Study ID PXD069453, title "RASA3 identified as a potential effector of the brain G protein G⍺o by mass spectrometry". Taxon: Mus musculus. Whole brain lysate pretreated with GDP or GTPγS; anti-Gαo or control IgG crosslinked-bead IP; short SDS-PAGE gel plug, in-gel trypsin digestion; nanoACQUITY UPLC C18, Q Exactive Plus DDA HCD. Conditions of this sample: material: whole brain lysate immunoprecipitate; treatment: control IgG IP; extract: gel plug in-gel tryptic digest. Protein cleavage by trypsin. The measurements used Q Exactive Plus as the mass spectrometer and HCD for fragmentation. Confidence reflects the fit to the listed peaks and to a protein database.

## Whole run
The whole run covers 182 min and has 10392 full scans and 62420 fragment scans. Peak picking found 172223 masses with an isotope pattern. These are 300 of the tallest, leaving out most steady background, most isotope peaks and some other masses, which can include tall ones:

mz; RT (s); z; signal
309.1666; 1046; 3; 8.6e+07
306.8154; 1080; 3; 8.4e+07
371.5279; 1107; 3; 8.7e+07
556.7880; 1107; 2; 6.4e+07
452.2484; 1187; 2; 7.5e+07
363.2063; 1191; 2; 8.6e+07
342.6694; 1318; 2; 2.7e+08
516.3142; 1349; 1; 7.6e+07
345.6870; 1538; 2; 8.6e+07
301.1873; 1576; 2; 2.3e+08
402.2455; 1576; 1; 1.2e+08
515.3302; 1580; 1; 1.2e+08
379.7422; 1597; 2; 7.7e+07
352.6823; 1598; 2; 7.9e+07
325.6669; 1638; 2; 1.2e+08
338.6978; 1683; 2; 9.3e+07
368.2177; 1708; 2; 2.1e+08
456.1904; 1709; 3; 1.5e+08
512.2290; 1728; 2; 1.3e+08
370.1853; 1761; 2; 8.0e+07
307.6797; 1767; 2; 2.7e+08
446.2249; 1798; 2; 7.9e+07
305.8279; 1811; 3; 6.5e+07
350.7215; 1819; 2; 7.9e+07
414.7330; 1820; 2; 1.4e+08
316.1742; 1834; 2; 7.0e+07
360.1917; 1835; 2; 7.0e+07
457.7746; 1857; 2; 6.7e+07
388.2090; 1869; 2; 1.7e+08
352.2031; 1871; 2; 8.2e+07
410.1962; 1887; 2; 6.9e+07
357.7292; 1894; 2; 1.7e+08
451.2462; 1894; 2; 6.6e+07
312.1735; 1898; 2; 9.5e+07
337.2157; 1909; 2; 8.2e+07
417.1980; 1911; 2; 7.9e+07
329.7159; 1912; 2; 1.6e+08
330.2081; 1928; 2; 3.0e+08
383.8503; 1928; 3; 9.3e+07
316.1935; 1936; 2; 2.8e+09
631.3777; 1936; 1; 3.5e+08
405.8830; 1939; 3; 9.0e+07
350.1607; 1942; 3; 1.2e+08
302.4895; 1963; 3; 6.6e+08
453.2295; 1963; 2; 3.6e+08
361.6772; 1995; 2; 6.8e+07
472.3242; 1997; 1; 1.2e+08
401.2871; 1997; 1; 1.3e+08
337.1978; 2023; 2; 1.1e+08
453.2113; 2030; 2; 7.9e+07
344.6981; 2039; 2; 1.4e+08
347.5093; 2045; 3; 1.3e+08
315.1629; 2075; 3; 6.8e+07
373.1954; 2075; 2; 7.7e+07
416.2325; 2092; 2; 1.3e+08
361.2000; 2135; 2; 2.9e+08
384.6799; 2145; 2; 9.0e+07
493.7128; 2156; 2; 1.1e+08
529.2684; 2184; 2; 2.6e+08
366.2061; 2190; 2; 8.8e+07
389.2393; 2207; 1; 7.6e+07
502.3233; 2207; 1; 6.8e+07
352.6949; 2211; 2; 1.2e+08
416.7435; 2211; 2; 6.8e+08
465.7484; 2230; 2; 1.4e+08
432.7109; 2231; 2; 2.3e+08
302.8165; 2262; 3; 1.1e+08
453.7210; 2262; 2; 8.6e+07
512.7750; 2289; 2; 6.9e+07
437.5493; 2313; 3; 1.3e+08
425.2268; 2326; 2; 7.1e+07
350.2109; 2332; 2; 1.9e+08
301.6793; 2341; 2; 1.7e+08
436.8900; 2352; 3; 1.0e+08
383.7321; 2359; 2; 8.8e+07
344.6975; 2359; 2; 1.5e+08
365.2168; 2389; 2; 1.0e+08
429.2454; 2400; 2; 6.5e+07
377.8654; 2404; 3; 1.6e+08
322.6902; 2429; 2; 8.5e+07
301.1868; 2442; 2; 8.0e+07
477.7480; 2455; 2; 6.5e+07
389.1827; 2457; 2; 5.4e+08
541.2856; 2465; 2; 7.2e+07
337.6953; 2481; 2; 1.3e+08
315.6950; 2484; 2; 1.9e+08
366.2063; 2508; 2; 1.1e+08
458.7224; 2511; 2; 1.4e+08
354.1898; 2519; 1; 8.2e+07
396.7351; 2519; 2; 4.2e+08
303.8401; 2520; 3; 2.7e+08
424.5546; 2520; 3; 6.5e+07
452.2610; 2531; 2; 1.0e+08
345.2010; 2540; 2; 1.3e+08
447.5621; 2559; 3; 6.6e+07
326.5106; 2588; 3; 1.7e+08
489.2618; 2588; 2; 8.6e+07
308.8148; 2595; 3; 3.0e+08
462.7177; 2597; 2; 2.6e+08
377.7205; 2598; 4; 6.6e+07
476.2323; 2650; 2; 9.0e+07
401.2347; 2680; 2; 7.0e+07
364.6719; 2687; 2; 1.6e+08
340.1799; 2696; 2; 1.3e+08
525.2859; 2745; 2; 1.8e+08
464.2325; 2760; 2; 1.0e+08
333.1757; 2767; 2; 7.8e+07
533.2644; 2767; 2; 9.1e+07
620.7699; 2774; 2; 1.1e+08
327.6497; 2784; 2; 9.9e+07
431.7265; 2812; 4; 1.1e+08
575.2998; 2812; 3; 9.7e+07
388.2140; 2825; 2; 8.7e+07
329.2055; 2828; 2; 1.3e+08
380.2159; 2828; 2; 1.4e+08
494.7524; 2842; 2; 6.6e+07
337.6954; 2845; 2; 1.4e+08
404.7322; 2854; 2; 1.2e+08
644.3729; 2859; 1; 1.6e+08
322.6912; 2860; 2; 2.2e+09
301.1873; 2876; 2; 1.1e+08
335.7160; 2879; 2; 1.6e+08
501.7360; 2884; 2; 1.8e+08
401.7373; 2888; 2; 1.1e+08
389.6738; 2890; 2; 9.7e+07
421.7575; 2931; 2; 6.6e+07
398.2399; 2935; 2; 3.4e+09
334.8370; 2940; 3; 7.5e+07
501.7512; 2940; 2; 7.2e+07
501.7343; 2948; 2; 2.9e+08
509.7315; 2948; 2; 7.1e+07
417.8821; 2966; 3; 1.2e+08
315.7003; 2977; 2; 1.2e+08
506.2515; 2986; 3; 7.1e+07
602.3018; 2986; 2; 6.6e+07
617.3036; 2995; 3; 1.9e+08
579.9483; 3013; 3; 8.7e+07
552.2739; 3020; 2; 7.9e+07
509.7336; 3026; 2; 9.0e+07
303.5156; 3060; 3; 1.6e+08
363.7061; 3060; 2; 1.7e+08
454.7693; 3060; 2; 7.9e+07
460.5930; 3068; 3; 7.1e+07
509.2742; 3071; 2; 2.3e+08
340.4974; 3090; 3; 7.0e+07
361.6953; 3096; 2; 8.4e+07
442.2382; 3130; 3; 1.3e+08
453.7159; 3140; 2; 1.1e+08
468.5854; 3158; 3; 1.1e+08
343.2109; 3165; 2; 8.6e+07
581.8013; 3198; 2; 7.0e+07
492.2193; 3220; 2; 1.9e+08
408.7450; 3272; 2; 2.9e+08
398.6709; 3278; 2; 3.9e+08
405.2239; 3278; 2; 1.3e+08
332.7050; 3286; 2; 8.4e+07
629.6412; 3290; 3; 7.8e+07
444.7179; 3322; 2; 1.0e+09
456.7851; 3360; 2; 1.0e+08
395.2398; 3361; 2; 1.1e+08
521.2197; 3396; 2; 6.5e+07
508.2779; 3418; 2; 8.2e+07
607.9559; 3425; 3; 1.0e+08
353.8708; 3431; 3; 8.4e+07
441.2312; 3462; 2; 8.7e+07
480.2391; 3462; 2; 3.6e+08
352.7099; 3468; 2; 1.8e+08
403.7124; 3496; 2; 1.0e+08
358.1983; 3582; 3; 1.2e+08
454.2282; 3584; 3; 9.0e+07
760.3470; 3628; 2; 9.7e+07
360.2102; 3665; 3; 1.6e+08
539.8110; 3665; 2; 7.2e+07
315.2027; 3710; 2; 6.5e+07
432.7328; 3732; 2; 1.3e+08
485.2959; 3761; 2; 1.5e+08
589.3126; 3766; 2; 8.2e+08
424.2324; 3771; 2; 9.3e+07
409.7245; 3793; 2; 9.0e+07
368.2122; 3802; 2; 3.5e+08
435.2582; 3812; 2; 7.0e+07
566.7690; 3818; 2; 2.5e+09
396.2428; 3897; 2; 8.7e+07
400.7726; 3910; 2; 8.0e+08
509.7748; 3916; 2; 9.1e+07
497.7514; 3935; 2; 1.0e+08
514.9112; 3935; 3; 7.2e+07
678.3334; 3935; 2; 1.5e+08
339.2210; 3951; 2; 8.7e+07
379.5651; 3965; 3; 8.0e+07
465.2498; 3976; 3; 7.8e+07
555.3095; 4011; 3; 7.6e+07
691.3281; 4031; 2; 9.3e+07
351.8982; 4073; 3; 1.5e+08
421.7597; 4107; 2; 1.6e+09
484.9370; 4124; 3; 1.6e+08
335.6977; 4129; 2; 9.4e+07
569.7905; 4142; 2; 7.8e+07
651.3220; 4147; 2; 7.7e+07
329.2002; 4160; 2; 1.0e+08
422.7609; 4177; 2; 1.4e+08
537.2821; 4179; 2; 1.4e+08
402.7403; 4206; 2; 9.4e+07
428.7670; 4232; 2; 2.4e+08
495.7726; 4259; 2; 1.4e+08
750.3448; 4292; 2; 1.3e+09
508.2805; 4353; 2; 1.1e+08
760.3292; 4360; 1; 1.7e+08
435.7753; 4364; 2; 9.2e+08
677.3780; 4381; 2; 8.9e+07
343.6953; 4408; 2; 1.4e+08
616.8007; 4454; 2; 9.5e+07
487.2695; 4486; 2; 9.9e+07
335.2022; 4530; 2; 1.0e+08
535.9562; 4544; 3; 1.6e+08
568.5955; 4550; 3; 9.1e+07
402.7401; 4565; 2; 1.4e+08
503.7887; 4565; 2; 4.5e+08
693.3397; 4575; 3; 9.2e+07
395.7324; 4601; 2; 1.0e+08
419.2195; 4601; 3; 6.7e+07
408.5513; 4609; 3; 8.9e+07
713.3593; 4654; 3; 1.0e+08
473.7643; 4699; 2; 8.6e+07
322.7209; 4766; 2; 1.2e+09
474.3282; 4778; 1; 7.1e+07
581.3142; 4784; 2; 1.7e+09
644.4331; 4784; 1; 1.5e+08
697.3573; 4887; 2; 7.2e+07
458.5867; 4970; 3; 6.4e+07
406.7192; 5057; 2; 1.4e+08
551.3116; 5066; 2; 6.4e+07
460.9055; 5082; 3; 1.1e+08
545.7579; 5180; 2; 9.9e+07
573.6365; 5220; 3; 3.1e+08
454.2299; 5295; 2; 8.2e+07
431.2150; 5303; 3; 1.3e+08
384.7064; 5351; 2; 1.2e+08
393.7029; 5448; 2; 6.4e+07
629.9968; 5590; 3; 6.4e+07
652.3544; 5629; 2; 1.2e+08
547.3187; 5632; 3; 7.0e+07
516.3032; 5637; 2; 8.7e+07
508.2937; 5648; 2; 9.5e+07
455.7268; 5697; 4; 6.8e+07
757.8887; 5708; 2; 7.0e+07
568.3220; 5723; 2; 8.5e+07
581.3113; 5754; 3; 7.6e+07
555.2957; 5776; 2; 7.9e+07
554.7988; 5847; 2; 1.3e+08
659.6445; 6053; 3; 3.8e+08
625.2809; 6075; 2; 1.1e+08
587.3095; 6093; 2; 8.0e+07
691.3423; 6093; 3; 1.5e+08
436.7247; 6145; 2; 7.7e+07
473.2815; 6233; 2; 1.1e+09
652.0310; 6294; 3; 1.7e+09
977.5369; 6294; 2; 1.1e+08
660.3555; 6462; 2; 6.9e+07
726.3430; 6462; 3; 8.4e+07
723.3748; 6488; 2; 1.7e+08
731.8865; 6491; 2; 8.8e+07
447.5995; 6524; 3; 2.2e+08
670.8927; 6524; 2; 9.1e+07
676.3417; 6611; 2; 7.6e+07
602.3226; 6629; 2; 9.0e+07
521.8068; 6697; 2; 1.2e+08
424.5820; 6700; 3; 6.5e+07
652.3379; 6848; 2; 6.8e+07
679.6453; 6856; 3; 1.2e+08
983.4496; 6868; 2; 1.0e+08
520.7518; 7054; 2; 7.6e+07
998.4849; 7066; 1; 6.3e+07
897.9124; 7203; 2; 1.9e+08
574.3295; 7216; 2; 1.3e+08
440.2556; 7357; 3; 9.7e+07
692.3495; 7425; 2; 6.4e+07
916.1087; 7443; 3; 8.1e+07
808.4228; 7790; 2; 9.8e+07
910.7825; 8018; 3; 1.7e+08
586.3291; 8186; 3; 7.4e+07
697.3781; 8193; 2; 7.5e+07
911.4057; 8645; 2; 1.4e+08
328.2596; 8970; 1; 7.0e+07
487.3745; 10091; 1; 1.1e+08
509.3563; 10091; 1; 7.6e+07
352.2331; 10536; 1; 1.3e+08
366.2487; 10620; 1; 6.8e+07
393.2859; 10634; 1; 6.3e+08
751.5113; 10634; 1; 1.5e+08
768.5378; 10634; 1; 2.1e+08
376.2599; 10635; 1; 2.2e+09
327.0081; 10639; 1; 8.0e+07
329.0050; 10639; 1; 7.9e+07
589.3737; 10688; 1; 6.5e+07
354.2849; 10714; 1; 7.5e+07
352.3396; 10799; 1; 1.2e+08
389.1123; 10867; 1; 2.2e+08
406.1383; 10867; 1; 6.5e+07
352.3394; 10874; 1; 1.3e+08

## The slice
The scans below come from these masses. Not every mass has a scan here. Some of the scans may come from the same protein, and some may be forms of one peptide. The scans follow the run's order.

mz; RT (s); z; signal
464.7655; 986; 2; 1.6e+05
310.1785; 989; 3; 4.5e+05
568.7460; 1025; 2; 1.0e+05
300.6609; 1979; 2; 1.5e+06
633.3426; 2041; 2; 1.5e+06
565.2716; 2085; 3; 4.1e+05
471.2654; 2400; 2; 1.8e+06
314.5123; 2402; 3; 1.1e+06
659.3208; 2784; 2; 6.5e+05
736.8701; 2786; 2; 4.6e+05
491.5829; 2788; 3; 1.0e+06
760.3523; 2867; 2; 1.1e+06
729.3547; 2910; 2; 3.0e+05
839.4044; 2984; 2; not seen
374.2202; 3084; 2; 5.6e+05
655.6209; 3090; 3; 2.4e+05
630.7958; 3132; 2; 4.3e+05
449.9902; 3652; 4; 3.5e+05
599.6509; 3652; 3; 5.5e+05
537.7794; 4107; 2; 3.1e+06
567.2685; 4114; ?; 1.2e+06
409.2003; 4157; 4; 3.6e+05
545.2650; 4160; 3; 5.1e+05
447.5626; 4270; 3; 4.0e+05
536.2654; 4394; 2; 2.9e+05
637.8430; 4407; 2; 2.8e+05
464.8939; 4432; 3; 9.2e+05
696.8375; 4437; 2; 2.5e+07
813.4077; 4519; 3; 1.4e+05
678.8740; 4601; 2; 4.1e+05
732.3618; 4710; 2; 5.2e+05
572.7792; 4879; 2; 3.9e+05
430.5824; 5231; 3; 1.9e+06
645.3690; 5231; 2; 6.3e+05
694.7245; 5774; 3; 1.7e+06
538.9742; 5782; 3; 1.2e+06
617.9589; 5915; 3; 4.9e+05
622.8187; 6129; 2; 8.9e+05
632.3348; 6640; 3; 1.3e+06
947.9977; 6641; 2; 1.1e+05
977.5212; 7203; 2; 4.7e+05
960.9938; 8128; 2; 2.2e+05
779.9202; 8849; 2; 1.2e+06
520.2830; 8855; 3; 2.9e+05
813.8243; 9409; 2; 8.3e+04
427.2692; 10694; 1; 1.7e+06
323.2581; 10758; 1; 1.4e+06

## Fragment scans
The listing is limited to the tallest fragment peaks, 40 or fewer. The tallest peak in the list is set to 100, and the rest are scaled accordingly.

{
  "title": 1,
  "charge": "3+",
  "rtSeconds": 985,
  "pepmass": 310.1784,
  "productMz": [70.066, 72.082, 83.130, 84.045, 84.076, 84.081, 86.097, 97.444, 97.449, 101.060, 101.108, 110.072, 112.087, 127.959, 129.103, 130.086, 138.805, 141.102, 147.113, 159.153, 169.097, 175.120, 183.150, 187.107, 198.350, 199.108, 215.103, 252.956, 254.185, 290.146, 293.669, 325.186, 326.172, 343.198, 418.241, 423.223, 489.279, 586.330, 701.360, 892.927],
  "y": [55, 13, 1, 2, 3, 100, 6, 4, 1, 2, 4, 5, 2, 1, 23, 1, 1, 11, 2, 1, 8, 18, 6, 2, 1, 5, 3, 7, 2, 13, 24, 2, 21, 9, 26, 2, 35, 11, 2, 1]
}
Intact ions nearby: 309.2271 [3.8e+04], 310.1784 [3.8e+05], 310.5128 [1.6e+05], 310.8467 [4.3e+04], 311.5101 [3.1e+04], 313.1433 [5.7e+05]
Identified fragments:
y1 +R 175.120
y2 +D 290.146
y3 +K 418.241
y4 +A 489.279
y5 +P 586.330
y5²⁺ 293.669
y6 +D 701.360
b3 +KVD 343.198
b3-H2O 325.186
b3-NH3 326.172
b4-NH3 423.223
a1 101.108
PA-CO internal 141.102
PA internal 169.097
VD-CO internal 187.107
VD internal 215.103
imm. P 70.066
imm. V 72.082
imm. K-NH3 84.081
imm. R-NH3 112.087
Interpretation: KVDPAKDR [99%]

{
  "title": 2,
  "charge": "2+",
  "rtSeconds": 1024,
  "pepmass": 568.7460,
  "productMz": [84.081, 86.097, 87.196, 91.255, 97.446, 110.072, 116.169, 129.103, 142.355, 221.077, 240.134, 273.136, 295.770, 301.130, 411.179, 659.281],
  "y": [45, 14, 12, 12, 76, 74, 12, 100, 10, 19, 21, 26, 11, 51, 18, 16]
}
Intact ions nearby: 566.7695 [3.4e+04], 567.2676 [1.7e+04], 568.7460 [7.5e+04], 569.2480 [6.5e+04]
Identified fragments:
y2 +SD 221.077
b2 +HY 301.130
b5 +QTE 659.281
b3-H2O 411.179
a2 273.136
imm. K-NH3 84.081
imm. H 110.072
Interpretation: HYQTEEKSD [90%]

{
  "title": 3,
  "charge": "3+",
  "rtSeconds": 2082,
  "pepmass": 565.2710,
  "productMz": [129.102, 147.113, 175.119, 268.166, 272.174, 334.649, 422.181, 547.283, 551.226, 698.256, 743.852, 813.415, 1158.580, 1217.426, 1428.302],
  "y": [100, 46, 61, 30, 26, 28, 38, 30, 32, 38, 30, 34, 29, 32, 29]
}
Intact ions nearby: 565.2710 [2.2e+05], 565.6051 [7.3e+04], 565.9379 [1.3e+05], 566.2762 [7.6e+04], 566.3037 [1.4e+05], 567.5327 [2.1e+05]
Identified fragments:
y1 +R 175.119
y3 +SC(+57.02) 422.181
y4 +E 551.226
y5 +M(+15.99) 698.256
PAV internal 268.166
Interpretation: KPAVAVSSQQM(+15.99)ESC(+57.02)R [90%]

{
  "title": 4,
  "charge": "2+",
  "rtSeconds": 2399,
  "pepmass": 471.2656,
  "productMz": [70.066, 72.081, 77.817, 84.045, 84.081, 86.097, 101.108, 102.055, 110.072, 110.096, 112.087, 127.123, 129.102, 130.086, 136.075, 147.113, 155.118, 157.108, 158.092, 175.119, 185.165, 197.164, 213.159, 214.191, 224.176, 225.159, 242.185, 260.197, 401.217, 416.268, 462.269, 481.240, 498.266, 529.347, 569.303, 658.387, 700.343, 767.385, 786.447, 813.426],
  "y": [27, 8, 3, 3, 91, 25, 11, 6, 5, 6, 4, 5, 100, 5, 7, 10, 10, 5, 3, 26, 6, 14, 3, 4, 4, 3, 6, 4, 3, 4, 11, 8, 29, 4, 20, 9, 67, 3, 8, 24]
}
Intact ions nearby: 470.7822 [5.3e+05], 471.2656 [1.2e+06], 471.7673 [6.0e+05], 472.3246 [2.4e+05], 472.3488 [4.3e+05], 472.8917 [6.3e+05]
Identified fragments:
y1 +R 175.119
y3 +PE 401.217
y4 +P 498.266
y5 +A 569.303
y6 +M 700.343
y7 +I 813.426
b2 +KI 242.185
y1-H2O 157.108
y1-NH3 158.092
y4-NH3 481.240
b2-H2O 224.176
b2-NH3 225.159
a1 101.108
a2 214.191
imm. P 70.066
imm. E-H2O 84.045
imm. K-NH3 84.081
imm. L/I 86.097
imm. E 102.055
imm. R-NH3 112.087
Interpretation: KIMAPPER [99%]

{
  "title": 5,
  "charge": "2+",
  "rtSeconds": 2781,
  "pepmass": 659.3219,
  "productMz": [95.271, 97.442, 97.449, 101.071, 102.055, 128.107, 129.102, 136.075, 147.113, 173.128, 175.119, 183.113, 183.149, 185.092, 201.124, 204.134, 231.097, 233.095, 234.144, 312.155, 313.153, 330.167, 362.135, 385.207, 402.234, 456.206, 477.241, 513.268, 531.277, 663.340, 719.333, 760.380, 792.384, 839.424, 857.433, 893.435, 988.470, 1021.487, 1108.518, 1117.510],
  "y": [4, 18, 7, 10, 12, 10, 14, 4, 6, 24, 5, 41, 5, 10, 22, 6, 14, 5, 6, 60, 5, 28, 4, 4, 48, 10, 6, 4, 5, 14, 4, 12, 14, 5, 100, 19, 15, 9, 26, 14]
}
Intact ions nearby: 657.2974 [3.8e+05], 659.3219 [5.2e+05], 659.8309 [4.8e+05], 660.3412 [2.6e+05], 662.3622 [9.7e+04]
Identified fragments:
y1 +K 147.113
y2 +S 234.144
y4 +PA 402.234
y5 +E 531.277
y7 +TQ 760.380
y8 +P 857.433
y9 +M 988.470
y10 +E 1117.510
b2 +VT 201.124
b3 +E 330.167
y1-H2O 129.102
y4-NH3 385.207
y5-H2O 513.268
y8-H2O 839.424
b2-H2O 183.113
b3-H2O 312.155
a2 173.128
TE internal 231.097
TEM internal 362.135
PTQE internal 456.206
imm. Q 101.071
imm. E 102.055
Interpretation: VTEMPTQEPASK [99%]

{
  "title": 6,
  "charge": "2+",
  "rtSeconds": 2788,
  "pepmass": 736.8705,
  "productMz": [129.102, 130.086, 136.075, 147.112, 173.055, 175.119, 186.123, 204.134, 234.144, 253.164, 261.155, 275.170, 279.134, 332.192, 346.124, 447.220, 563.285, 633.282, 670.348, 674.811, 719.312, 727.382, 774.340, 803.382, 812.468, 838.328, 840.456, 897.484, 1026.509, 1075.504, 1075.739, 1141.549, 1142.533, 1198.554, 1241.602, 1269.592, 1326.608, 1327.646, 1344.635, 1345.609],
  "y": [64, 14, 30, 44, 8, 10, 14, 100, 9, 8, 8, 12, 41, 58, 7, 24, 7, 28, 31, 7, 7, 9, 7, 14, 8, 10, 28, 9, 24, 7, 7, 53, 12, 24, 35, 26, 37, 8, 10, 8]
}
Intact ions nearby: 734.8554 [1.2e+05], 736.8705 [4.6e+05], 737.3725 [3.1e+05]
Identified fragments:
y1 +K 147.112
y2 +G 204.134
y3 +A 275.170
y4 +G 332.192
y5 +D 447.220
y7 +GE 633.282
y9 +GL 803.382
b6 670.348
b7 +G 727.382
b8 +L 840.456
b9 +G 897.484
b10 +E 1026.509
b11 +D 1141.549
b12 +G 1198.554
b13 +A 1269.592
b14 +G 1326.608
y1-H2O 129.102
y1-NH3 130.086
y2-H2O 186.123
b2-NH3 253.164
a13 1241.602
DG internal 173.055
Interpretation: LREAAEGLGEDGAGK [99%]

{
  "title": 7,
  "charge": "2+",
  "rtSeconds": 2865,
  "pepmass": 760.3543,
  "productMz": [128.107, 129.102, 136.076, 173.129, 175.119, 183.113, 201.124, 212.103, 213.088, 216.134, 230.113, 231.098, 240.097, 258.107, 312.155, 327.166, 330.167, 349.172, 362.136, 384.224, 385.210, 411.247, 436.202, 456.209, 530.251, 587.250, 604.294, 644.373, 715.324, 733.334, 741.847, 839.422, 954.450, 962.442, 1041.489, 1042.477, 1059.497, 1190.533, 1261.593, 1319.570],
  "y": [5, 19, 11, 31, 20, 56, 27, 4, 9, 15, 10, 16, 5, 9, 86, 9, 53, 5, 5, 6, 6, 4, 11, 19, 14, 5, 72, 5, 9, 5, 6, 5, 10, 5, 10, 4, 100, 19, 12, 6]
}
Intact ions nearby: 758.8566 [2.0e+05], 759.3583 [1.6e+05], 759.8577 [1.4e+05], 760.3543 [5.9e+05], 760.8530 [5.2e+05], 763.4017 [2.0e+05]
Against scan 5, this peptide measures about 202.06 Da heavier. Shared peaks include that scan's b2 and b3. Moved by the same mass: that scan's y1 to 349.172 (y3 here), y2 to 436.202 (y4 here), y4 to 604.294 (y6 here), y5 to 733.334 (y7 here), y7 to 962.442 (y9 here).
Identified fragments:
y3 +KDS 349.172
y4 +S 436.202
y6 +PA 604.294
y7 +E 733.334
y9 +TQ 962.442
y10 +P 1059.497
y10²⁺ 530.251
y11 +M 1190.533
y12 +E 1319.570
b2 +VT 201.124
b3 +E 330.167
y7-H2O 715.324
y10-H2O 1041.489
y10-NH3 1042.477
y11-NH3²⁺ 587.250
b2-H2O 183.113
b3-H2O 312.155
a2 173.129
TQ-H2O internal 212.103
TE-H2O internal 213.088
SK internal 216.134
TQ internal 230.113
TE internal 231.098
QE-H2O internal 240.097
QE internal 258.107
PTQ internal 327.166
TEM internal 362.136
PASK internal 384.224
PTQE internal 456.209
Interpretation: VTEMPTQEPASKDS [99%]

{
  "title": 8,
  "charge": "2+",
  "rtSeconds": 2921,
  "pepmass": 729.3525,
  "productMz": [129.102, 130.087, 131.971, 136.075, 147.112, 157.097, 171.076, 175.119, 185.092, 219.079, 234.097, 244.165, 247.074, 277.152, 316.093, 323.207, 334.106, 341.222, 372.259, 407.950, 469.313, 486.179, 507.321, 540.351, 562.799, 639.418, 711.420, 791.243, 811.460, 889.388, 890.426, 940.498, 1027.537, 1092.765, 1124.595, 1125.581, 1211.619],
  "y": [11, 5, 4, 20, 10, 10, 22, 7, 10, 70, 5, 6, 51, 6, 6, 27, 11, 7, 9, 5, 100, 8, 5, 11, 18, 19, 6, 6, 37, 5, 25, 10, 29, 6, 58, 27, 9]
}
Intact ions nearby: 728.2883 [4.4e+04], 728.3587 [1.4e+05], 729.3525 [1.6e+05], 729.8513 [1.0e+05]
Identified fragments:
y1 +K 147.112
y3 +PK 372.259
y4 +P 469.313
y5 +A 540.351
y6 +V 639.418
y8 +GD 811.460
y9 +E 940.498
y10 +S 1027.537
y11 +P 1124.595
y11²⁺ 562.799
y12 +S 1211.619
b2 +DM 247.074
b3 +S 334.106
y1-H2O 129.102
y1-NH3 130.087
b3-H2O 316.093
a2 219.079
SP-CO internal 157.097
SP internal 185.092
PPK internal 323.207
PSEGD internal 486.179
Interpretation: DMSPSEGDVAPPKK [99%]

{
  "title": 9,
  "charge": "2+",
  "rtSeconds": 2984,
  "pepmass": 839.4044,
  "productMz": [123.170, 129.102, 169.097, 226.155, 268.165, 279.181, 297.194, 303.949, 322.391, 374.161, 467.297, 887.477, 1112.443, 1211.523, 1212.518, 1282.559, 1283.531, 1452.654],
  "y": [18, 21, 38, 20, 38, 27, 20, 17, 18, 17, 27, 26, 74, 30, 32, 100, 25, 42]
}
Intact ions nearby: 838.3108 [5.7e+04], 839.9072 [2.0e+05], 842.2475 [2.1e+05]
Identified fragments:
y9 1112.443
y10 +V 1211.523
y11 +A 1282.559
y13 +AV 1452.654
b2 +KP 226.155
b3 +A 297.194
b5 +VA 467.297
b3-H2O 279.181
PA internal 169.097
PAV internal 268.165
y10+i 1212.518
Interpretation: KPAVAVSSQQMESC(+57.02)R [90%]

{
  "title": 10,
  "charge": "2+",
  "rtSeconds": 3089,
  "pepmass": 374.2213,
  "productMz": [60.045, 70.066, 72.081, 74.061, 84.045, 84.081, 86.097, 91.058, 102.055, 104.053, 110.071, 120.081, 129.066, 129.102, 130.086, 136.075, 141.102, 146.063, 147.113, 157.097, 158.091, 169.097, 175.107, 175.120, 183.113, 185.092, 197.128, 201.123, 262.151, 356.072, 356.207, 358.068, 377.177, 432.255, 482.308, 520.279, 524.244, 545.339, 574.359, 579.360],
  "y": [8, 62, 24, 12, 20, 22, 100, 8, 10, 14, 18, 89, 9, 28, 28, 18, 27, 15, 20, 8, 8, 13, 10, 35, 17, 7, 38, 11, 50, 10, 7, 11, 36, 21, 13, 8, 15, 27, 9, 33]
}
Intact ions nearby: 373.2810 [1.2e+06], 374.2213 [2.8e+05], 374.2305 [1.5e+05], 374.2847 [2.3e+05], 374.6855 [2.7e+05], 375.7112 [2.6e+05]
Identified fragments:
y1 +R 175.120
y4 +SGL 432.255
y5 +L 545.339
y1-NH3 158.091
b2-H2O 185.092
a1 74.061
a2 175.107
imm. S 60.045
imm. L/I 86.097
Interpretation: TTLSGLR [95%]

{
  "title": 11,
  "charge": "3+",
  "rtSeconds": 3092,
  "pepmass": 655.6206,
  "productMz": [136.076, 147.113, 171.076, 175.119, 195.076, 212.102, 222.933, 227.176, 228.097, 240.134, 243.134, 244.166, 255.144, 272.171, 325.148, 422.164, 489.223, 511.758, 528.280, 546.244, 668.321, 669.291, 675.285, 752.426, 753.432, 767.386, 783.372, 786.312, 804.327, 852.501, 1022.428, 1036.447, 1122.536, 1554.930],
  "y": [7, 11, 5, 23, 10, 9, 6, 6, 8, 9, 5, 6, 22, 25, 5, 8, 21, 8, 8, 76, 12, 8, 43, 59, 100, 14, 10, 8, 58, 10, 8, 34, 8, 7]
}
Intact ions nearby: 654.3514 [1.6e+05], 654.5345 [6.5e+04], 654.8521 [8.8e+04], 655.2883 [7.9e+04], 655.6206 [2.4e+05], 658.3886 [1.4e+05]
Identified fragments:
y1 +R 175.119
y2 +P 272.171
y4 +GC(+57.02) 489.223
y5 +G 546.244
y6 +E 675.285
y7 +E 804.327
b6 668.321
b7 +V 767.386
y2-NH3 255.144
y7-H2O 786.312
Interpretation: LQHSMAVSASM(+15.99)EEGGC(+57.02)PR selected as M+2 [85%] or none of these [15%]

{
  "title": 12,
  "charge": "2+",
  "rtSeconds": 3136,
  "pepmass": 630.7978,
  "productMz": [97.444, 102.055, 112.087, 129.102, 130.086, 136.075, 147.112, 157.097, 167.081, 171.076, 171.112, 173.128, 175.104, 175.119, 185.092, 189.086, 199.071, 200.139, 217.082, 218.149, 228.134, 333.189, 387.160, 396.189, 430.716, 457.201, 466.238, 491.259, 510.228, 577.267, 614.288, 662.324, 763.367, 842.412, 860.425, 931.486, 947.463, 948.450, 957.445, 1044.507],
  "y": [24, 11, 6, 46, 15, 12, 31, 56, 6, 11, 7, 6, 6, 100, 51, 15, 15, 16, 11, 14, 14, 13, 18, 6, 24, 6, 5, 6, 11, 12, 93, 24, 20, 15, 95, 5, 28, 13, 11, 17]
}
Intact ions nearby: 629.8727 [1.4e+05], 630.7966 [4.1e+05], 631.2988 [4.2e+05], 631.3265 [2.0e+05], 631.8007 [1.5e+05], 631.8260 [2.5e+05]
Identified fragments:
y1 +K 147.112
y2 +W 333.189
y4 +SA 491.259
y6 +GN 662.324
y7 +T 763.367
y8 +P 860.425
y8²⁺ 430.716
y9 +S 947.463
y10 +P 1044.507
b2 +ES 217.082
y1-H2O 129.102
y1-NH3 130.086
y8-H2O 842.412
b2-H2O 199.071
a1 102.055
a2 189.086
PTGNS internal 457.201
Interpretation: ESPSPTGNSAWK [99%]

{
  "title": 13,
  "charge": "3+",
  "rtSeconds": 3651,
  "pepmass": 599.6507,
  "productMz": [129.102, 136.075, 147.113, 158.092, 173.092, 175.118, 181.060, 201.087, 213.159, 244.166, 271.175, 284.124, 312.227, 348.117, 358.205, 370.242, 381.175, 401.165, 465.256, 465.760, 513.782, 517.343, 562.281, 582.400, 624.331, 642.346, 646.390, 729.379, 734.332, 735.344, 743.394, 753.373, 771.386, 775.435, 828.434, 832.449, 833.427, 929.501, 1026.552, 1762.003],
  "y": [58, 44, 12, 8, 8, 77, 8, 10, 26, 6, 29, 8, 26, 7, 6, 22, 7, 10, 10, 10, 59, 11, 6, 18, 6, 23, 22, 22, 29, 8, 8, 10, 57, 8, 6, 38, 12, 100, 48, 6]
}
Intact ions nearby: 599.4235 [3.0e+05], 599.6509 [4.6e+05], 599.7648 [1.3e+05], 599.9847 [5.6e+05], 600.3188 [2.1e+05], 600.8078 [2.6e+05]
Identified fragments:
y1 +R 175.118
y4 +LTK 517.343
y5 +E 646.390
y6 +E 775.435
y7 +G 832.449
y8 +P 929.501
y8²⁺ 465.256
y9 +P 1026.552
y9²⁺ 513.782
b6 642.346
b7 +E 771.386
y1-NH3 158.092
b6-H2O 624.331
b7-H2O 753.373
a7 743.394
EA-CO internal 173.092
EA internal 201.087
PGE internal 284.124
EPPG internal 381.175
EAAE internal 401.165
y8²⁺+i 465.760
Interpretation: KLEAAEEPPGEELTKR [99%]

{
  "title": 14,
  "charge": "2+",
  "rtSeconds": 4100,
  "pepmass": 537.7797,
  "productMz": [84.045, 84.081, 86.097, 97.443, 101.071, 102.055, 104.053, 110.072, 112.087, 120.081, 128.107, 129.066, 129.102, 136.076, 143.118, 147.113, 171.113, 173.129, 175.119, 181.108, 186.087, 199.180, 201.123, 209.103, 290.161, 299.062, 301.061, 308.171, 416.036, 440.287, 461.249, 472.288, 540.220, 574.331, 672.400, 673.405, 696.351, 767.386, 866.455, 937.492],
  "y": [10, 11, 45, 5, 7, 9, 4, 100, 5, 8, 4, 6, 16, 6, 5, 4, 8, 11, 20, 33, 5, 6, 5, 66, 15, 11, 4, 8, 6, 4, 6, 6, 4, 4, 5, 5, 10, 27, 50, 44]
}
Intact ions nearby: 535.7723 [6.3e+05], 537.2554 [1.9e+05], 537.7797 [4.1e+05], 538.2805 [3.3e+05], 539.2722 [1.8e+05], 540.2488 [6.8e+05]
Identified fragments:
y1 +R 175.119
y5 696.351
y6 +A 767.386
y7 +V 866.455
y8 +A 937.492
b2 +HA 209.103
b3 +V 308.171
b3-H2O 290.161
a2 181.108
AV-CO internal 143.118
AV internal 171.113
imm. L/I 86.097
imm. H 110.072
imm. R-NH3 112.087
imm. F 120.081
Interpretation: HAVAC(+57.02)FLTR [99%]

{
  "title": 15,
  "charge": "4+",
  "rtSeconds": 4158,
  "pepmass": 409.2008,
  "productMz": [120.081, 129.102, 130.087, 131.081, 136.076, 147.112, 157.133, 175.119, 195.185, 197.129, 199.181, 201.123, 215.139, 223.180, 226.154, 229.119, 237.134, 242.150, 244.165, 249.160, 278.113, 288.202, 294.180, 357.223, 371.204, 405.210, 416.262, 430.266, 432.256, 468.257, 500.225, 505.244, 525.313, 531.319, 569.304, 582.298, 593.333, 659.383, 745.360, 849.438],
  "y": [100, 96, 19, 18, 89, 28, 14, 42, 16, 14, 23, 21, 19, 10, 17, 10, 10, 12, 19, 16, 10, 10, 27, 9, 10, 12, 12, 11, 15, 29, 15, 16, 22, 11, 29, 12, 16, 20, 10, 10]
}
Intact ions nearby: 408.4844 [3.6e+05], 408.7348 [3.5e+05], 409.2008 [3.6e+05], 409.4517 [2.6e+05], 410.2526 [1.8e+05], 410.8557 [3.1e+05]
Identified fragments:
y1 +K 147.112
y3 +SH 371.204
y4 +P 468.257
y5 +N 582.298
y6 +Y 745.360
b2 +KP 226.154
b4 +NC(+57.02) 500.225
y1-H2O 129.102
y1-NH3 130.087
imm. F 120.081
imm. Y 136.076
Interpretation: KPNC(+57.02)FELYNPSHK [99%]

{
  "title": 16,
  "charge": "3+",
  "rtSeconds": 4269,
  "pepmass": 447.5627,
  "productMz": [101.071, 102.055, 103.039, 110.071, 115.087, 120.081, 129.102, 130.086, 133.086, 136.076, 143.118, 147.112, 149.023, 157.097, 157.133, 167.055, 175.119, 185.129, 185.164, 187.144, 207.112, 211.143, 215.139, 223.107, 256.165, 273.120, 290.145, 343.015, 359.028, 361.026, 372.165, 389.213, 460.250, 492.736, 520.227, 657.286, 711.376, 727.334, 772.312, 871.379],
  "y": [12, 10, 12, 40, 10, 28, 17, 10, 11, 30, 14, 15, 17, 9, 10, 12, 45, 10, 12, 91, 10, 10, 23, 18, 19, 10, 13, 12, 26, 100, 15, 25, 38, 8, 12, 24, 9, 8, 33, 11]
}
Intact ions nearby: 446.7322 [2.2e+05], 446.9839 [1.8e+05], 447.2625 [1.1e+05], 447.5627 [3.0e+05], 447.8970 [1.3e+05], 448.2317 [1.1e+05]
Identified fragments:
y1 +R 175.119
y4 +C(+57.02)QG 520.227
y5 +H 657.286
y6 +D 772.312
y7 +V 871.379
y8²⁺ +L 492.736
b2 +TL 215.139
a2 187.144
LAA internal 256.165
imm. Q 101.071
imm. H 110.071
Interpretation: TLAALVDHC(+57.02)QGR [99%]

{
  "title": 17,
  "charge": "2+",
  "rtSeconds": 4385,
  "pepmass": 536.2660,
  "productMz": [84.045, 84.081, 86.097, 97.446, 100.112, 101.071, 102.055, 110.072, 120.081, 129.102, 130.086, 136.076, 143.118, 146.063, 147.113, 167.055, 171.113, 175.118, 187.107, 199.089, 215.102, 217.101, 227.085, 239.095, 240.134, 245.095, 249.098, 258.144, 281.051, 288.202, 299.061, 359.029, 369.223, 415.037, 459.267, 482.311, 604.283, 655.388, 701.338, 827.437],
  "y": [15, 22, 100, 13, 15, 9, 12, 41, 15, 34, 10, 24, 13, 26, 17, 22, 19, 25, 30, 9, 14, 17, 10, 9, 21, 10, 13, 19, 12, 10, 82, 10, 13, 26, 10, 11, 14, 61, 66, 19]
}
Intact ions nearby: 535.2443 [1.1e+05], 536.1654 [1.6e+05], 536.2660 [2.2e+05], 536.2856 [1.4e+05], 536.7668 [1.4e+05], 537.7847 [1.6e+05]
Identified fragments:
y1 +R 175.118
y4 +ANV 459.267
y6 +PV 655.388
y8 +GD 827.437
b2 +(+42.01)-MA 245.095
b2-H2O 227.085
a1 146.063
a2 217.101
Interpretation: (+42.01)-MAGDPVANVR [35%] or none of these [65%]

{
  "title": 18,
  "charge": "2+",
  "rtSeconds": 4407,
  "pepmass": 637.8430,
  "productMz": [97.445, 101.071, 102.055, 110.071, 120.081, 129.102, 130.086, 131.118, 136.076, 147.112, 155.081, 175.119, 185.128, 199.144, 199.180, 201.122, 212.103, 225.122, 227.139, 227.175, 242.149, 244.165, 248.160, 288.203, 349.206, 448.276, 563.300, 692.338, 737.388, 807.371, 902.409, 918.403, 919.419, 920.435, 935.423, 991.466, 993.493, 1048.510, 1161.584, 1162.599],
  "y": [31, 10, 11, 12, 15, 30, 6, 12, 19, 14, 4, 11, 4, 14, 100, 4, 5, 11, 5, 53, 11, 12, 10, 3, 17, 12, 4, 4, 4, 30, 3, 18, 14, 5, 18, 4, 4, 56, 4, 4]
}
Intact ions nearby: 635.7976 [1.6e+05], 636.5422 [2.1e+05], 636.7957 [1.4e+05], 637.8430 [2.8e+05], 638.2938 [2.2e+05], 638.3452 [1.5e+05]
Identified fragments:
y1 +K 147.112
y2 +T 248.160
y3 +T 349.206
y4 +V 448.276
y5 +D 563.300
y6 +E 692.338
y7 +D 807.371
y8 +Q 935.423
y9 +L 1048.510
y10 +I 1161.584
b2 +II 227.175
y1-H2O 129.102
y1-NH3 130.086
y8-NH3 918.403
a2 199.180
VT internal 201.122
LQ internal 242.149
imm. Q 101.071
imm. E 102.055
Interpretation: IILQDEDVTTK [99%]

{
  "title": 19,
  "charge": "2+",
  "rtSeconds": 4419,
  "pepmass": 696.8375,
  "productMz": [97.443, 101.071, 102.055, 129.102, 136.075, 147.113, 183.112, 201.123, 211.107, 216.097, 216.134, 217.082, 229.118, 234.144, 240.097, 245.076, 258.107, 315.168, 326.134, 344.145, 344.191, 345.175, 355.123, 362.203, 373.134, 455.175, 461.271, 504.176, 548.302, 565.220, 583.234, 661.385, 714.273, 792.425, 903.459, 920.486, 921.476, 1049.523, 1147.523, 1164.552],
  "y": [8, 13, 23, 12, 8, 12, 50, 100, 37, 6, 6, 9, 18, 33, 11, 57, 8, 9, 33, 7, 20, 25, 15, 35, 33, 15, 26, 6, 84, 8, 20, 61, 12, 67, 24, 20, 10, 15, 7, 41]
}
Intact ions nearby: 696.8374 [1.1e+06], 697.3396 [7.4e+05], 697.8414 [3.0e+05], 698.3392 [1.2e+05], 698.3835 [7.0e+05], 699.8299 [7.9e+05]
Identified fragments:
y1 +K 147.113
y2 +S 234.144
y3 +Q 362.203
y4 +V 461.271
y5 +S 548.302
y6 +L 661.385
y7 +M 792.425
y8 +Q 920.486
y9 +E 1049.523
y10 +D 1164.552
b2 +EV 229.118
b3 +D 344.145
y1-H2O 129.102
y2-H2O 216.134
y3-H2O 344.191
y3-NH3 345.175
y8-NH3 903.459
y10-NH3 1147.523
b2-H2O 211.107
b3-H2O 326.134
b4-H2O 455.175
b5-H2O 583.234
b6-H2O 714.273
a1 102.055
a2 201.123
QS internal 216.097
DE-CO internal 217.082
EQ-H2O internal 240.097
DE internal 245.076
EQ internal 258.107
SVQ internal 315.168
DEQ-H2O internal 355.123
DEQ internal 373.134
DEQM internal 504.176
imm. Q 101.071
Interpretation: EVDEQMLSVQSK [99%]

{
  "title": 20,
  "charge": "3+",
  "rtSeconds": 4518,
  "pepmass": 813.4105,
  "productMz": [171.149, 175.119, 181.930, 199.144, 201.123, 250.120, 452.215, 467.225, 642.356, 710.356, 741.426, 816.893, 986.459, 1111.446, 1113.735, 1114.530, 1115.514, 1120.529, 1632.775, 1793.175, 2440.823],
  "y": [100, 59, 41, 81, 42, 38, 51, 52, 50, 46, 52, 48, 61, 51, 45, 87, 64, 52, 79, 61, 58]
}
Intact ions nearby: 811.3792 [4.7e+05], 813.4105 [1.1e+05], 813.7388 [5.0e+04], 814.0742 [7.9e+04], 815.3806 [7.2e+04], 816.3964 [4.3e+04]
Identified fragments:
y1 +R 175.119
y3 +YE 467.225
y7 986.459
y13 1632.775
y13²⁺ 816.893
b2 +VV 199.144
a2 171.149
VT internal 201.123
Interpretation: VVTTNYKPVANHQYNIEYER [90%]

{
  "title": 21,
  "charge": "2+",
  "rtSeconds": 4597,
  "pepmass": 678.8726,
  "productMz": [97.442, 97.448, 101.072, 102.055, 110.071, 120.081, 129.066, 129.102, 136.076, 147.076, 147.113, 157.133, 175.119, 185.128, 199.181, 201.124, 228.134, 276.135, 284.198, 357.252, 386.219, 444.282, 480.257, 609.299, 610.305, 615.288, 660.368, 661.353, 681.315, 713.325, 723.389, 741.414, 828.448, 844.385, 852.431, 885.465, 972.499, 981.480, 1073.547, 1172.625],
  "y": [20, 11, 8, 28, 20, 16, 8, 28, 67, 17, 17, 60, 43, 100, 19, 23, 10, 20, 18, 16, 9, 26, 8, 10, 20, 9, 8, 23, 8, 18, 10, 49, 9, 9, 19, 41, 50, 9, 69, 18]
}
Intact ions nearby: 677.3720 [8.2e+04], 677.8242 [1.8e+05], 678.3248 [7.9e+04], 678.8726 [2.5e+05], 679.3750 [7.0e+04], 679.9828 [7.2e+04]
Identified fragments:
y1 +K 147.113
y3 +PL 357.252
y4 +S 444.282
y7 +PAE 741.414
y8 +S 828.448
y9 +G 885.465
y10 +S 972.499
y11 +T 1073.547
y12 +V 1172.625
b2 +AL 185.128
b3 +V 284.198
y1-H2O 129.102
a2 157.133
VT internal 201.124
imm. E 102.055
Interpretation: ALVTSGSPAESPLK [99%]

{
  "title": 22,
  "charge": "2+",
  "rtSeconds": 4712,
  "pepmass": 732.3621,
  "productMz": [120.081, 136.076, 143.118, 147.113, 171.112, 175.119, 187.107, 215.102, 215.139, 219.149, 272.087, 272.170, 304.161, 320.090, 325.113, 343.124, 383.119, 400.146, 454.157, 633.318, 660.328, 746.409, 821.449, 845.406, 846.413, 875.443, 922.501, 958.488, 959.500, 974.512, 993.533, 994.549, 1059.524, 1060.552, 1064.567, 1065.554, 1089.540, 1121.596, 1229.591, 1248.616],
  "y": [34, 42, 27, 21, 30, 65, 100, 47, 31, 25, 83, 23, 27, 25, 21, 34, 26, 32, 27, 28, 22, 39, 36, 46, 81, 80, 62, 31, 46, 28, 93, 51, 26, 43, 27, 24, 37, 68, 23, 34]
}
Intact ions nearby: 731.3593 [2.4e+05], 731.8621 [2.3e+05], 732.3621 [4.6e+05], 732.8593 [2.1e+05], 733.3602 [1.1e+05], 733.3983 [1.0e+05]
Identified fragments: -
Interpretation: no confident match

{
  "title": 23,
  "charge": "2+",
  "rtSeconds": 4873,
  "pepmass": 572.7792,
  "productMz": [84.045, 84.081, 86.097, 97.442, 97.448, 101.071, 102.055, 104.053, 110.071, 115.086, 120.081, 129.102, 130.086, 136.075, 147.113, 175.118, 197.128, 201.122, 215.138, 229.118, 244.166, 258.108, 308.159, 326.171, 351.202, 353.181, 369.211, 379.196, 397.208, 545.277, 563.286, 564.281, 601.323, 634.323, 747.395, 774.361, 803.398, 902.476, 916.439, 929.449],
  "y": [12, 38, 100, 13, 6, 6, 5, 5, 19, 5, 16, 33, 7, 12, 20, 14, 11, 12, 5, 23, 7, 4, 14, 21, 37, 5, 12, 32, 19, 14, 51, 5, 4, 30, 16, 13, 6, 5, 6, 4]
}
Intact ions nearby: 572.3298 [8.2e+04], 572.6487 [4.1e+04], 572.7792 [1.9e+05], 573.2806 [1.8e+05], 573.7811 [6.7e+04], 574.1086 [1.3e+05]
Identified fragments:
y1 +K 147.113
y6 774.361
y8 +AA 916.439
b2 +ID 229.118
y1-H2O 129.102
y1-NH3 130.086
b4-H2O 353.181
a2 201.122
DAA internal 258.108
imm. E-H2O 84.045
imm. K-NH3 84.081
imm. L/I 86.097
imm. E 102.055
imm. F 120.081
imm. Y 136.075
Interpretation: IDAAYFETSK [90%]

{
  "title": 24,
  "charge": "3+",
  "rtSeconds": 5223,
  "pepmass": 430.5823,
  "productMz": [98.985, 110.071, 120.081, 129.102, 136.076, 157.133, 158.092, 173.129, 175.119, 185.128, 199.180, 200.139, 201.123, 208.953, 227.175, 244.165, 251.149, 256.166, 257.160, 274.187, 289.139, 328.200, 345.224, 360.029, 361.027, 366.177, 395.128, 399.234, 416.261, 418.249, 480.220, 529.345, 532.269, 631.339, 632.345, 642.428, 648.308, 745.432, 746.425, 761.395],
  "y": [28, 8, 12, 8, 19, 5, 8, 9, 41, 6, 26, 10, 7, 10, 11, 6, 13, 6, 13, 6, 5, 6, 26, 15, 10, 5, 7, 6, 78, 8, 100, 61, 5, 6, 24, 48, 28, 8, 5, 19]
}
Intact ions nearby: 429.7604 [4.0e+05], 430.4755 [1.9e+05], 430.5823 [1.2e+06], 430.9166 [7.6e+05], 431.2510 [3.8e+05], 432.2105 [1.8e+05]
Identified fragments:
y1 +R 175.119
y2 +V 274.187
y3 +A 345.224
y4 +A 416.261
y5 +L 529.345
y6 +L 642.428
b2 +LH 251.149
b3 +D 366.177
b4 +N 480.220
b5²⁺ +P 289.139
b6 +A 648.308
b7 +L 761.395
y1-NH3 158.092
y2-NH3 257.160
y3-NH3 328.200
y4-NH3 399.234
AL-CO internal 157.133
AL internal 185.128
LL-CO internal 199.180
LL internal 227.175
LAA internal 256.166
imm. H 110.071
Interpretation: LHDNPALLAAVR [99%]

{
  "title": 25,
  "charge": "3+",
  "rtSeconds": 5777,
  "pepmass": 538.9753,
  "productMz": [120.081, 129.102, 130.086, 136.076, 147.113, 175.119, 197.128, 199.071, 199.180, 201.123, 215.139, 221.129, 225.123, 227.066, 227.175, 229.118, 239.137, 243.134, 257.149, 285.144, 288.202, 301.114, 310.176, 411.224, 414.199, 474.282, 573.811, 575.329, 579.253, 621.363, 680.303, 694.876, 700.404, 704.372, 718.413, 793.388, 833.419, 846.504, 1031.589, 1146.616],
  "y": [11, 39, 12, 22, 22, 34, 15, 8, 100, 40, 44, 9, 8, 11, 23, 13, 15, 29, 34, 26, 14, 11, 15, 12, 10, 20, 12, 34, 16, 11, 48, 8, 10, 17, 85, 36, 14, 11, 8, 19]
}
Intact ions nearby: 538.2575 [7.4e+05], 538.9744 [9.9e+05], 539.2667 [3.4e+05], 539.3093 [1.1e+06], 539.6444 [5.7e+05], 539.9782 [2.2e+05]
Identified fragments:
y1 +K 147.113
y2 +Y 310.176
y3 +T 411.224
y5 +PL 621.363
y6 +P 718.413
y7 +K 846.504
y9 +GQ 1031.589
y10 +N(+0.98) 1146.616
y10²⁺ 573.811
y12²⁺ +EL 694.876
b2 +II 227.175
y1-H2O 129.102
y1-NH3 130.086
y6-H2O 700.404
a2 199.180
LT-H2O internal 197.128
LN(+0.98)-CO internal 201.123
LT internal 215.139
IE-H2O internal 225.123
LN(+0.98) internal 229.118
IE internal 243.134
N(+0.98)GQ internal 301.114
LN(+0.98)GQ internal 414.199
imm. Y 136.076
Interpretation: IIELN(+0.98)GQKPPLTYK [98%]

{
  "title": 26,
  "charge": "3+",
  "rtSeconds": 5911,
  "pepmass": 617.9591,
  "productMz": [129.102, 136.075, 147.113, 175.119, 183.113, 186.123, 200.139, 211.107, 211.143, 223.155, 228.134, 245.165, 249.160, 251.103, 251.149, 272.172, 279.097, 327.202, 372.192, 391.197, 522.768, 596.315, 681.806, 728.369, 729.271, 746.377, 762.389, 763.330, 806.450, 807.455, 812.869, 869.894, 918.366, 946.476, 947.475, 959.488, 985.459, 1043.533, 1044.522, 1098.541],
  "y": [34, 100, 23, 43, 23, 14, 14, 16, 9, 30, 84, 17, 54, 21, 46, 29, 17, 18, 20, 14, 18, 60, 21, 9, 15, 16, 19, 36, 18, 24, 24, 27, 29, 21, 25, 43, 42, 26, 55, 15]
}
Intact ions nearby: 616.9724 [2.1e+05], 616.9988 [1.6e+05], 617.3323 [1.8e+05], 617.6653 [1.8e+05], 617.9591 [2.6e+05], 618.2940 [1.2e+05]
Identified fragments:
y1 +R 175.119
y2 +P 272.172
y3²⁺ +V 186.123
y7 762.389
y12²⁺ 681.806
y13²⁺ +Y 763.330
y14²⁺ +V 812.869
y15²⁺ +N 869.894
b2 +IN 228.134
b3 +V 327.202
b2-NH3 211.107
a2 200.139
imm. Y 136.075
Interpretation: INVYYNEATGGNYVPR and a sodium ion in place of a proton (+21.982 Da), position not fixed by the fragments [90%]

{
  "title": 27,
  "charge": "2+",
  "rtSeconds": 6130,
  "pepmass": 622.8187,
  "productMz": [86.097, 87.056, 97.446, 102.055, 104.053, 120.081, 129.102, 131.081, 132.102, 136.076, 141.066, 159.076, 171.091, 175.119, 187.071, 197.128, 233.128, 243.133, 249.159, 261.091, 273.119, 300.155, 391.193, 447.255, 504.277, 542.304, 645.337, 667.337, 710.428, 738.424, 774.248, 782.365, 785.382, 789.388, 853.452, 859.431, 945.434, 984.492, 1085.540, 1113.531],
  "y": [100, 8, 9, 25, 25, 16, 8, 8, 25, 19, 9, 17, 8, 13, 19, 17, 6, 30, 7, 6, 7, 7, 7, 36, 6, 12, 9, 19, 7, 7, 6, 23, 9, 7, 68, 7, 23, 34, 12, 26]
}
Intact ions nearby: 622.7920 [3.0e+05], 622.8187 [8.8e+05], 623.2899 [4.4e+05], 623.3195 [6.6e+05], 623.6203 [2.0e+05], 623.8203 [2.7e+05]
Identified fragments:
y1 +I 132.102
y7 859.431
b2 +TG 159.076
b3 +N 273.119
b5 +IR 542.304
b7 +PV 738.424
b8 +D 853.452
b9 +M 984.492
b10 +E 1113.531
y2-H2O 243.133
b2-H2O 141.066
a2 131.081
a7 710.428
a10 1085.540
PV internal 197.128
ME internal 261.091
imm. L/I 86.097
imm. N 87.056
imm. E 102.055
imm. M 104.053
Interpretation: TGNIRPVDMEI [99%]

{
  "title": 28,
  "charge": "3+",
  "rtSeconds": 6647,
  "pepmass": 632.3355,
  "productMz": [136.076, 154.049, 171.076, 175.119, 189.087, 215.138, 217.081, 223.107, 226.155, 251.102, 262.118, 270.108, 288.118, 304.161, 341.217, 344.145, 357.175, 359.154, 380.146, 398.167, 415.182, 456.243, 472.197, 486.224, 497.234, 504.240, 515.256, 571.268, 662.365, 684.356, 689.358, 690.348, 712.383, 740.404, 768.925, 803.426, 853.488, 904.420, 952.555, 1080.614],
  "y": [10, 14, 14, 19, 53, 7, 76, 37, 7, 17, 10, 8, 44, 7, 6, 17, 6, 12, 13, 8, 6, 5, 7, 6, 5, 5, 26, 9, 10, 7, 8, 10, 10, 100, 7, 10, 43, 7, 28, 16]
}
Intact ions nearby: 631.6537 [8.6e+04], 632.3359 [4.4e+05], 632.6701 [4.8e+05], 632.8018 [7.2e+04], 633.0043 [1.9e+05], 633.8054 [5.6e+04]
Identified fragments:
y1 +R 175.119
y4 +PQD 515.256
y6 +PK 740.404
y7 +L 853.488
y8 +V 952.555
y9 +Q 1080.614
y12²⁺ +DDL 712.383
y13²⁺ +L 768.925
b2 +SE 217.081
b3 +A 288.118
b4 +A 359.154
b15²⁺ 803.426
b3-H2O 270.108
a2 189.087
PK internal 226.155
LQV internal 341.217
LDD internal 344.145
DLQ internal 357.175
ALDD internal 415.182
DLQV internal 456.243
Interpretation: SEAALDDLQVLPKPQDR [99%]

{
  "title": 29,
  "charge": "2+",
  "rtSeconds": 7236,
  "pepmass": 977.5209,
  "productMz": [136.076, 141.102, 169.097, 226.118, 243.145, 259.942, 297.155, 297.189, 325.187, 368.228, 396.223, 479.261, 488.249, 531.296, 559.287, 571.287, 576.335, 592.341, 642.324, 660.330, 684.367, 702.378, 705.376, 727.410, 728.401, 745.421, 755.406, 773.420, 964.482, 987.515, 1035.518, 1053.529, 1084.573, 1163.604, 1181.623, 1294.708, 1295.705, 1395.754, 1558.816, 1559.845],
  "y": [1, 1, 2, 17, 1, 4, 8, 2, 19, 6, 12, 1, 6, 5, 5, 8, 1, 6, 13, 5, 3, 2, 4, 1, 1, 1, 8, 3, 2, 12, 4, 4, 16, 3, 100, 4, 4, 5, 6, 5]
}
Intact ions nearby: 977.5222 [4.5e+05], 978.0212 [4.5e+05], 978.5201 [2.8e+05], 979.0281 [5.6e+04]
Identified fragments:
y5 660.330
y6 +L 773.420
b9 1053.529
b10 +K 1181.623
b11 +L 1294.708
y5-H2O 642.324
y6-H2O 755.406
b9-H2O 1035.518
b10-H2O 1163.604
b11+i 1295.705
Interpretation: IAEIH(+15.99)ESRTKLEQDLR [35%] or none of these [65%]

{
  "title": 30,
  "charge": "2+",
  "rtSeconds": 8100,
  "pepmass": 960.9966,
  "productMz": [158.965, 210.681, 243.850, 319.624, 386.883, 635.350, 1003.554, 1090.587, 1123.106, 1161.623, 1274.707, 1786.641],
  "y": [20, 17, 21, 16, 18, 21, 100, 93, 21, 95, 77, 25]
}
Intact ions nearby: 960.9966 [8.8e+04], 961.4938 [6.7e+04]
Identified fragments:
y5 635.350
y9 1003.554
y10 +S 1090.587
y11 +A 1161.623
y12 +L 1274.707
Interpretation: M(+15.99)NANSLLASPTGLSPYLR [90%]

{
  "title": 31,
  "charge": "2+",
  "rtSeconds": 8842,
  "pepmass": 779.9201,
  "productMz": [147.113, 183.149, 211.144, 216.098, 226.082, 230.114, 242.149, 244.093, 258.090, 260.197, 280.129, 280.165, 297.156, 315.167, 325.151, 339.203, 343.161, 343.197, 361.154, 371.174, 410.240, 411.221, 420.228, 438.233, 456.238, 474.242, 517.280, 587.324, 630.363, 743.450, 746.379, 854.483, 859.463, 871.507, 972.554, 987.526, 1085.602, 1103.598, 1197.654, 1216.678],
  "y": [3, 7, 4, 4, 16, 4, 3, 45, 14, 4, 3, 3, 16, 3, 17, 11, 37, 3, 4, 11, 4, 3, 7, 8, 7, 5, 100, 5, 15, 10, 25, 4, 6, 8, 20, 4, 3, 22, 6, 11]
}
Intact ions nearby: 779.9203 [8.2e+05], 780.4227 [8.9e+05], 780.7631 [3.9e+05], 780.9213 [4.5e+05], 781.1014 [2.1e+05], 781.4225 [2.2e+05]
Identified fragments:
y1 +K 147.113
y2 +I 260.197
y3 +C(+57.02) 420.228
y4 +P 517.280
y5 +L 630.363
y6 +I 743.450
y7 +Q 871.507
y8 +T 972.554
y9 +M 1103.598
y10 +I 1216.678
b2 +EN 244.093
b3 +V 343.161
y7-NH3 854.483
b2-H2O 226.082
b3-H2O 325.151
b4-H2O 438.233
a2 216.098
a3 315.167
LP-CO internal 183.149
LP internal 211.144
TQ internal 230.114
QI internal 242.149
PC(+57.02) internal 258.090
TQI internal 343.197
MTQ internal 361.154
LPC(+57.02) internal 371.174
Interpretation: ENVIMTQILPC(+57.02)IK [99%]

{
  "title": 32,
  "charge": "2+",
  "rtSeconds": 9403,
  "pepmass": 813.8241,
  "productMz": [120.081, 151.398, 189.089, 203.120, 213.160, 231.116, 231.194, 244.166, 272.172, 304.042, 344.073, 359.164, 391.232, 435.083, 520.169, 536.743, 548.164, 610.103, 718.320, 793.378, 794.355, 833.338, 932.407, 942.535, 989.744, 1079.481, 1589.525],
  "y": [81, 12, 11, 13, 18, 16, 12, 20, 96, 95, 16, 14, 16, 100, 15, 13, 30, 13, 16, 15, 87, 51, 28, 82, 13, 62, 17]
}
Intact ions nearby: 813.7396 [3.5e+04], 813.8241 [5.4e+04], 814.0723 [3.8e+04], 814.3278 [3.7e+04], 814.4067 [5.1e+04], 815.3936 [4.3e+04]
Identified fragments:
y2 +PR 272.172
y6 718.320
y7 +D 833.338
y8 +V 932.407
y9 +F 1079.481
b2 +C(+39.99)C(+57.02) 304.042
b3 +M 435.083
b4 +L 548.164
a4 520.169
imm. F 120.081
Interpretation: C(+39.99)C(+57.02)MLFVDDMAEPR [90%]

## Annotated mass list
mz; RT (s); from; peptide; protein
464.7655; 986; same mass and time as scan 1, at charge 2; KVDPAKDR; Gas7
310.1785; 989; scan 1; KVDPAKDR; Gas7
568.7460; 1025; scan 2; HYQTEEKSD; Gtf2f2
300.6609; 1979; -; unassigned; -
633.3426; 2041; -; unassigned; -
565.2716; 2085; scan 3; KPAVAVSSQQM(+15.99)ESC(+57.02)R; Cry2
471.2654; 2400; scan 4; KIMAPPER; Cracdl
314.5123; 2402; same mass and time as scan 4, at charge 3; KIMAPPER; Cracdl
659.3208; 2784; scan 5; VTEMPTQEPASK; Cry2
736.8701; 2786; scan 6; LREAAEGLGEDGAGK; Cracdl
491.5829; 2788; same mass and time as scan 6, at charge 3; LREAAEGLGEDGAGK; Cracdl
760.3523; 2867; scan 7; VTEMPTQEPASKDS; Cry2
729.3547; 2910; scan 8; DMSPSEGDVAPPKK; Cracdl
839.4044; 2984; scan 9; KPAVAVSSQQMESC(+57.02)R; Cry2
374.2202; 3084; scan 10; TTLSGLR; Mast1
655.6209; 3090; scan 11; LQHSMAVSASM(+15.99)EEGGC(+57.02)PR selected as M+2; Cracdl
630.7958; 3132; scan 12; ESPSPTGNSAWK; Cracdl
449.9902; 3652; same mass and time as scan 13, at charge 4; KLEAAEEPPGEELTKR; Cry2
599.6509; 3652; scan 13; KLEAAEEPPGEELTKR; Cry2
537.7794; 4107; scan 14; HAVAC(+57.02)FLTR; Cry2 (or a close relative)
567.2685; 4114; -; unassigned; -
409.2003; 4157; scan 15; KPNC(+57.02)FELYNPSHK; Cyth3
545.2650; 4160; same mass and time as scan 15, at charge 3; KPNC(+57.02)FELYNPSHK; Cyth3
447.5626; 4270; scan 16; TLAALVDHC(+57.02)QGR; Tubgcp3
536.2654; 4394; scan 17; (+42.01)-MAGDPVANVR (only a guess); Ppp2r1a, if the peptide is right
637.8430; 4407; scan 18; IILQDEDVTTK; Plxna1
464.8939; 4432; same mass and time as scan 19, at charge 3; EVDEQMLSVQSK; Tubb4a
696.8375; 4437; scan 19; EVDEQMLSVQSK; Tubb4a
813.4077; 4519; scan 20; VVTTNYKPVANHQYNIEYER; Gtf2f2
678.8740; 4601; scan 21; ALVTSGSPAESPLK; Cracdl
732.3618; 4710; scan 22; unassigned; -
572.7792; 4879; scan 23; IDAAYFETSK; Tubgcp3
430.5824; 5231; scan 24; LHDNPALLAAVR; Cry2
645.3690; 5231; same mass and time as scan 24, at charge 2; LHDNPALLAAVR; Cry2
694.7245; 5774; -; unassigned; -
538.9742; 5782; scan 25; IIELN(+0.98)GQKPPLTYK; Cry2
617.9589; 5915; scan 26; INVYYNEATGGNYVPR and a sodium ion in place of a proton (+21.982 Da), position not fixed by the fragments; Tubb4a
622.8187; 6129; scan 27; TGNIRPVDMEI; Gas7
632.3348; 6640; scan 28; SEAALDDLQVLPKPQDR; Cracdl
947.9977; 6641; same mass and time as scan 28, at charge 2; SEAALDDLQVLPKPQDR; Cracdl
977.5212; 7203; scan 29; IAEIH(+15.99)ESRTKLEQDLR (only a guess); Pik3r2, if the peptide is right
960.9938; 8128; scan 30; M(+15.99)NANSLLASPTGLSPYLR; Cry2 (or a close relative)
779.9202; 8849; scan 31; ENVIMTQILPC(+57.02)IK; Ppp2r1a
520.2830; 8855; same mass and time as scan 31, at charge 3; ENVIMTQILPC(+57.02)IK; Ppp2r1a
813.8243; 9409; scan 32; C(+39.99)C(+57.02)MLFVDDMAEPR; Ccar2
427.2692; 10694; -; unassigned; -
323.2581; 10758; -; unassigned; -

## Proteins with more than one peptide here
- Scans 1 and 27: 2 peptides of Growth arrest-specific protein 7 (Gas7, Q60780). These scans cover residues 395-402 and 411-421 of its 421 residues.
- Scans 2 and 20: 2 peptides of General transcription factor IIF subunit 2 (Gtf2f2, Q8R0A0). These scans cover residues 148-167 and 241-249 of its 249 residues.
- Scans 3, 5, 7, 9, 13, 14, 24, 25 and 30: 8 peptides of Cryptochrome-2 (Cry2, Q9R194). These scans cover residues 33-44, 156-169, 183-197, 257-274, 377-385, 561-576 and 579-592 of its 592 residues. 2 of the peptides could also come from a close relative.
- Scans 4, 6, 8, 11, 12, 21 and 28: 7 peptides of Capping protein inhibiting regulator of actin like (Cracdl, E9Q3M9). These scans cover residues 11-25, 44-55, 316-333, 518-525, 568-581, 724-737 and 828-844 of its 1175 residues.
- Scans 16 and 23: 2 peptides of Gamma-tubulin complex component 3 (Tubgcp3, P58854). These scans cover residues 378-389 and 532-541 of its 905 residues.
- Scans 19 and 26: 2 peptides of Tubulin beta-4A chain (Tubb4a, Q9D6F9). These scans cover residues 47-62 and 325-336 of its 444 residues.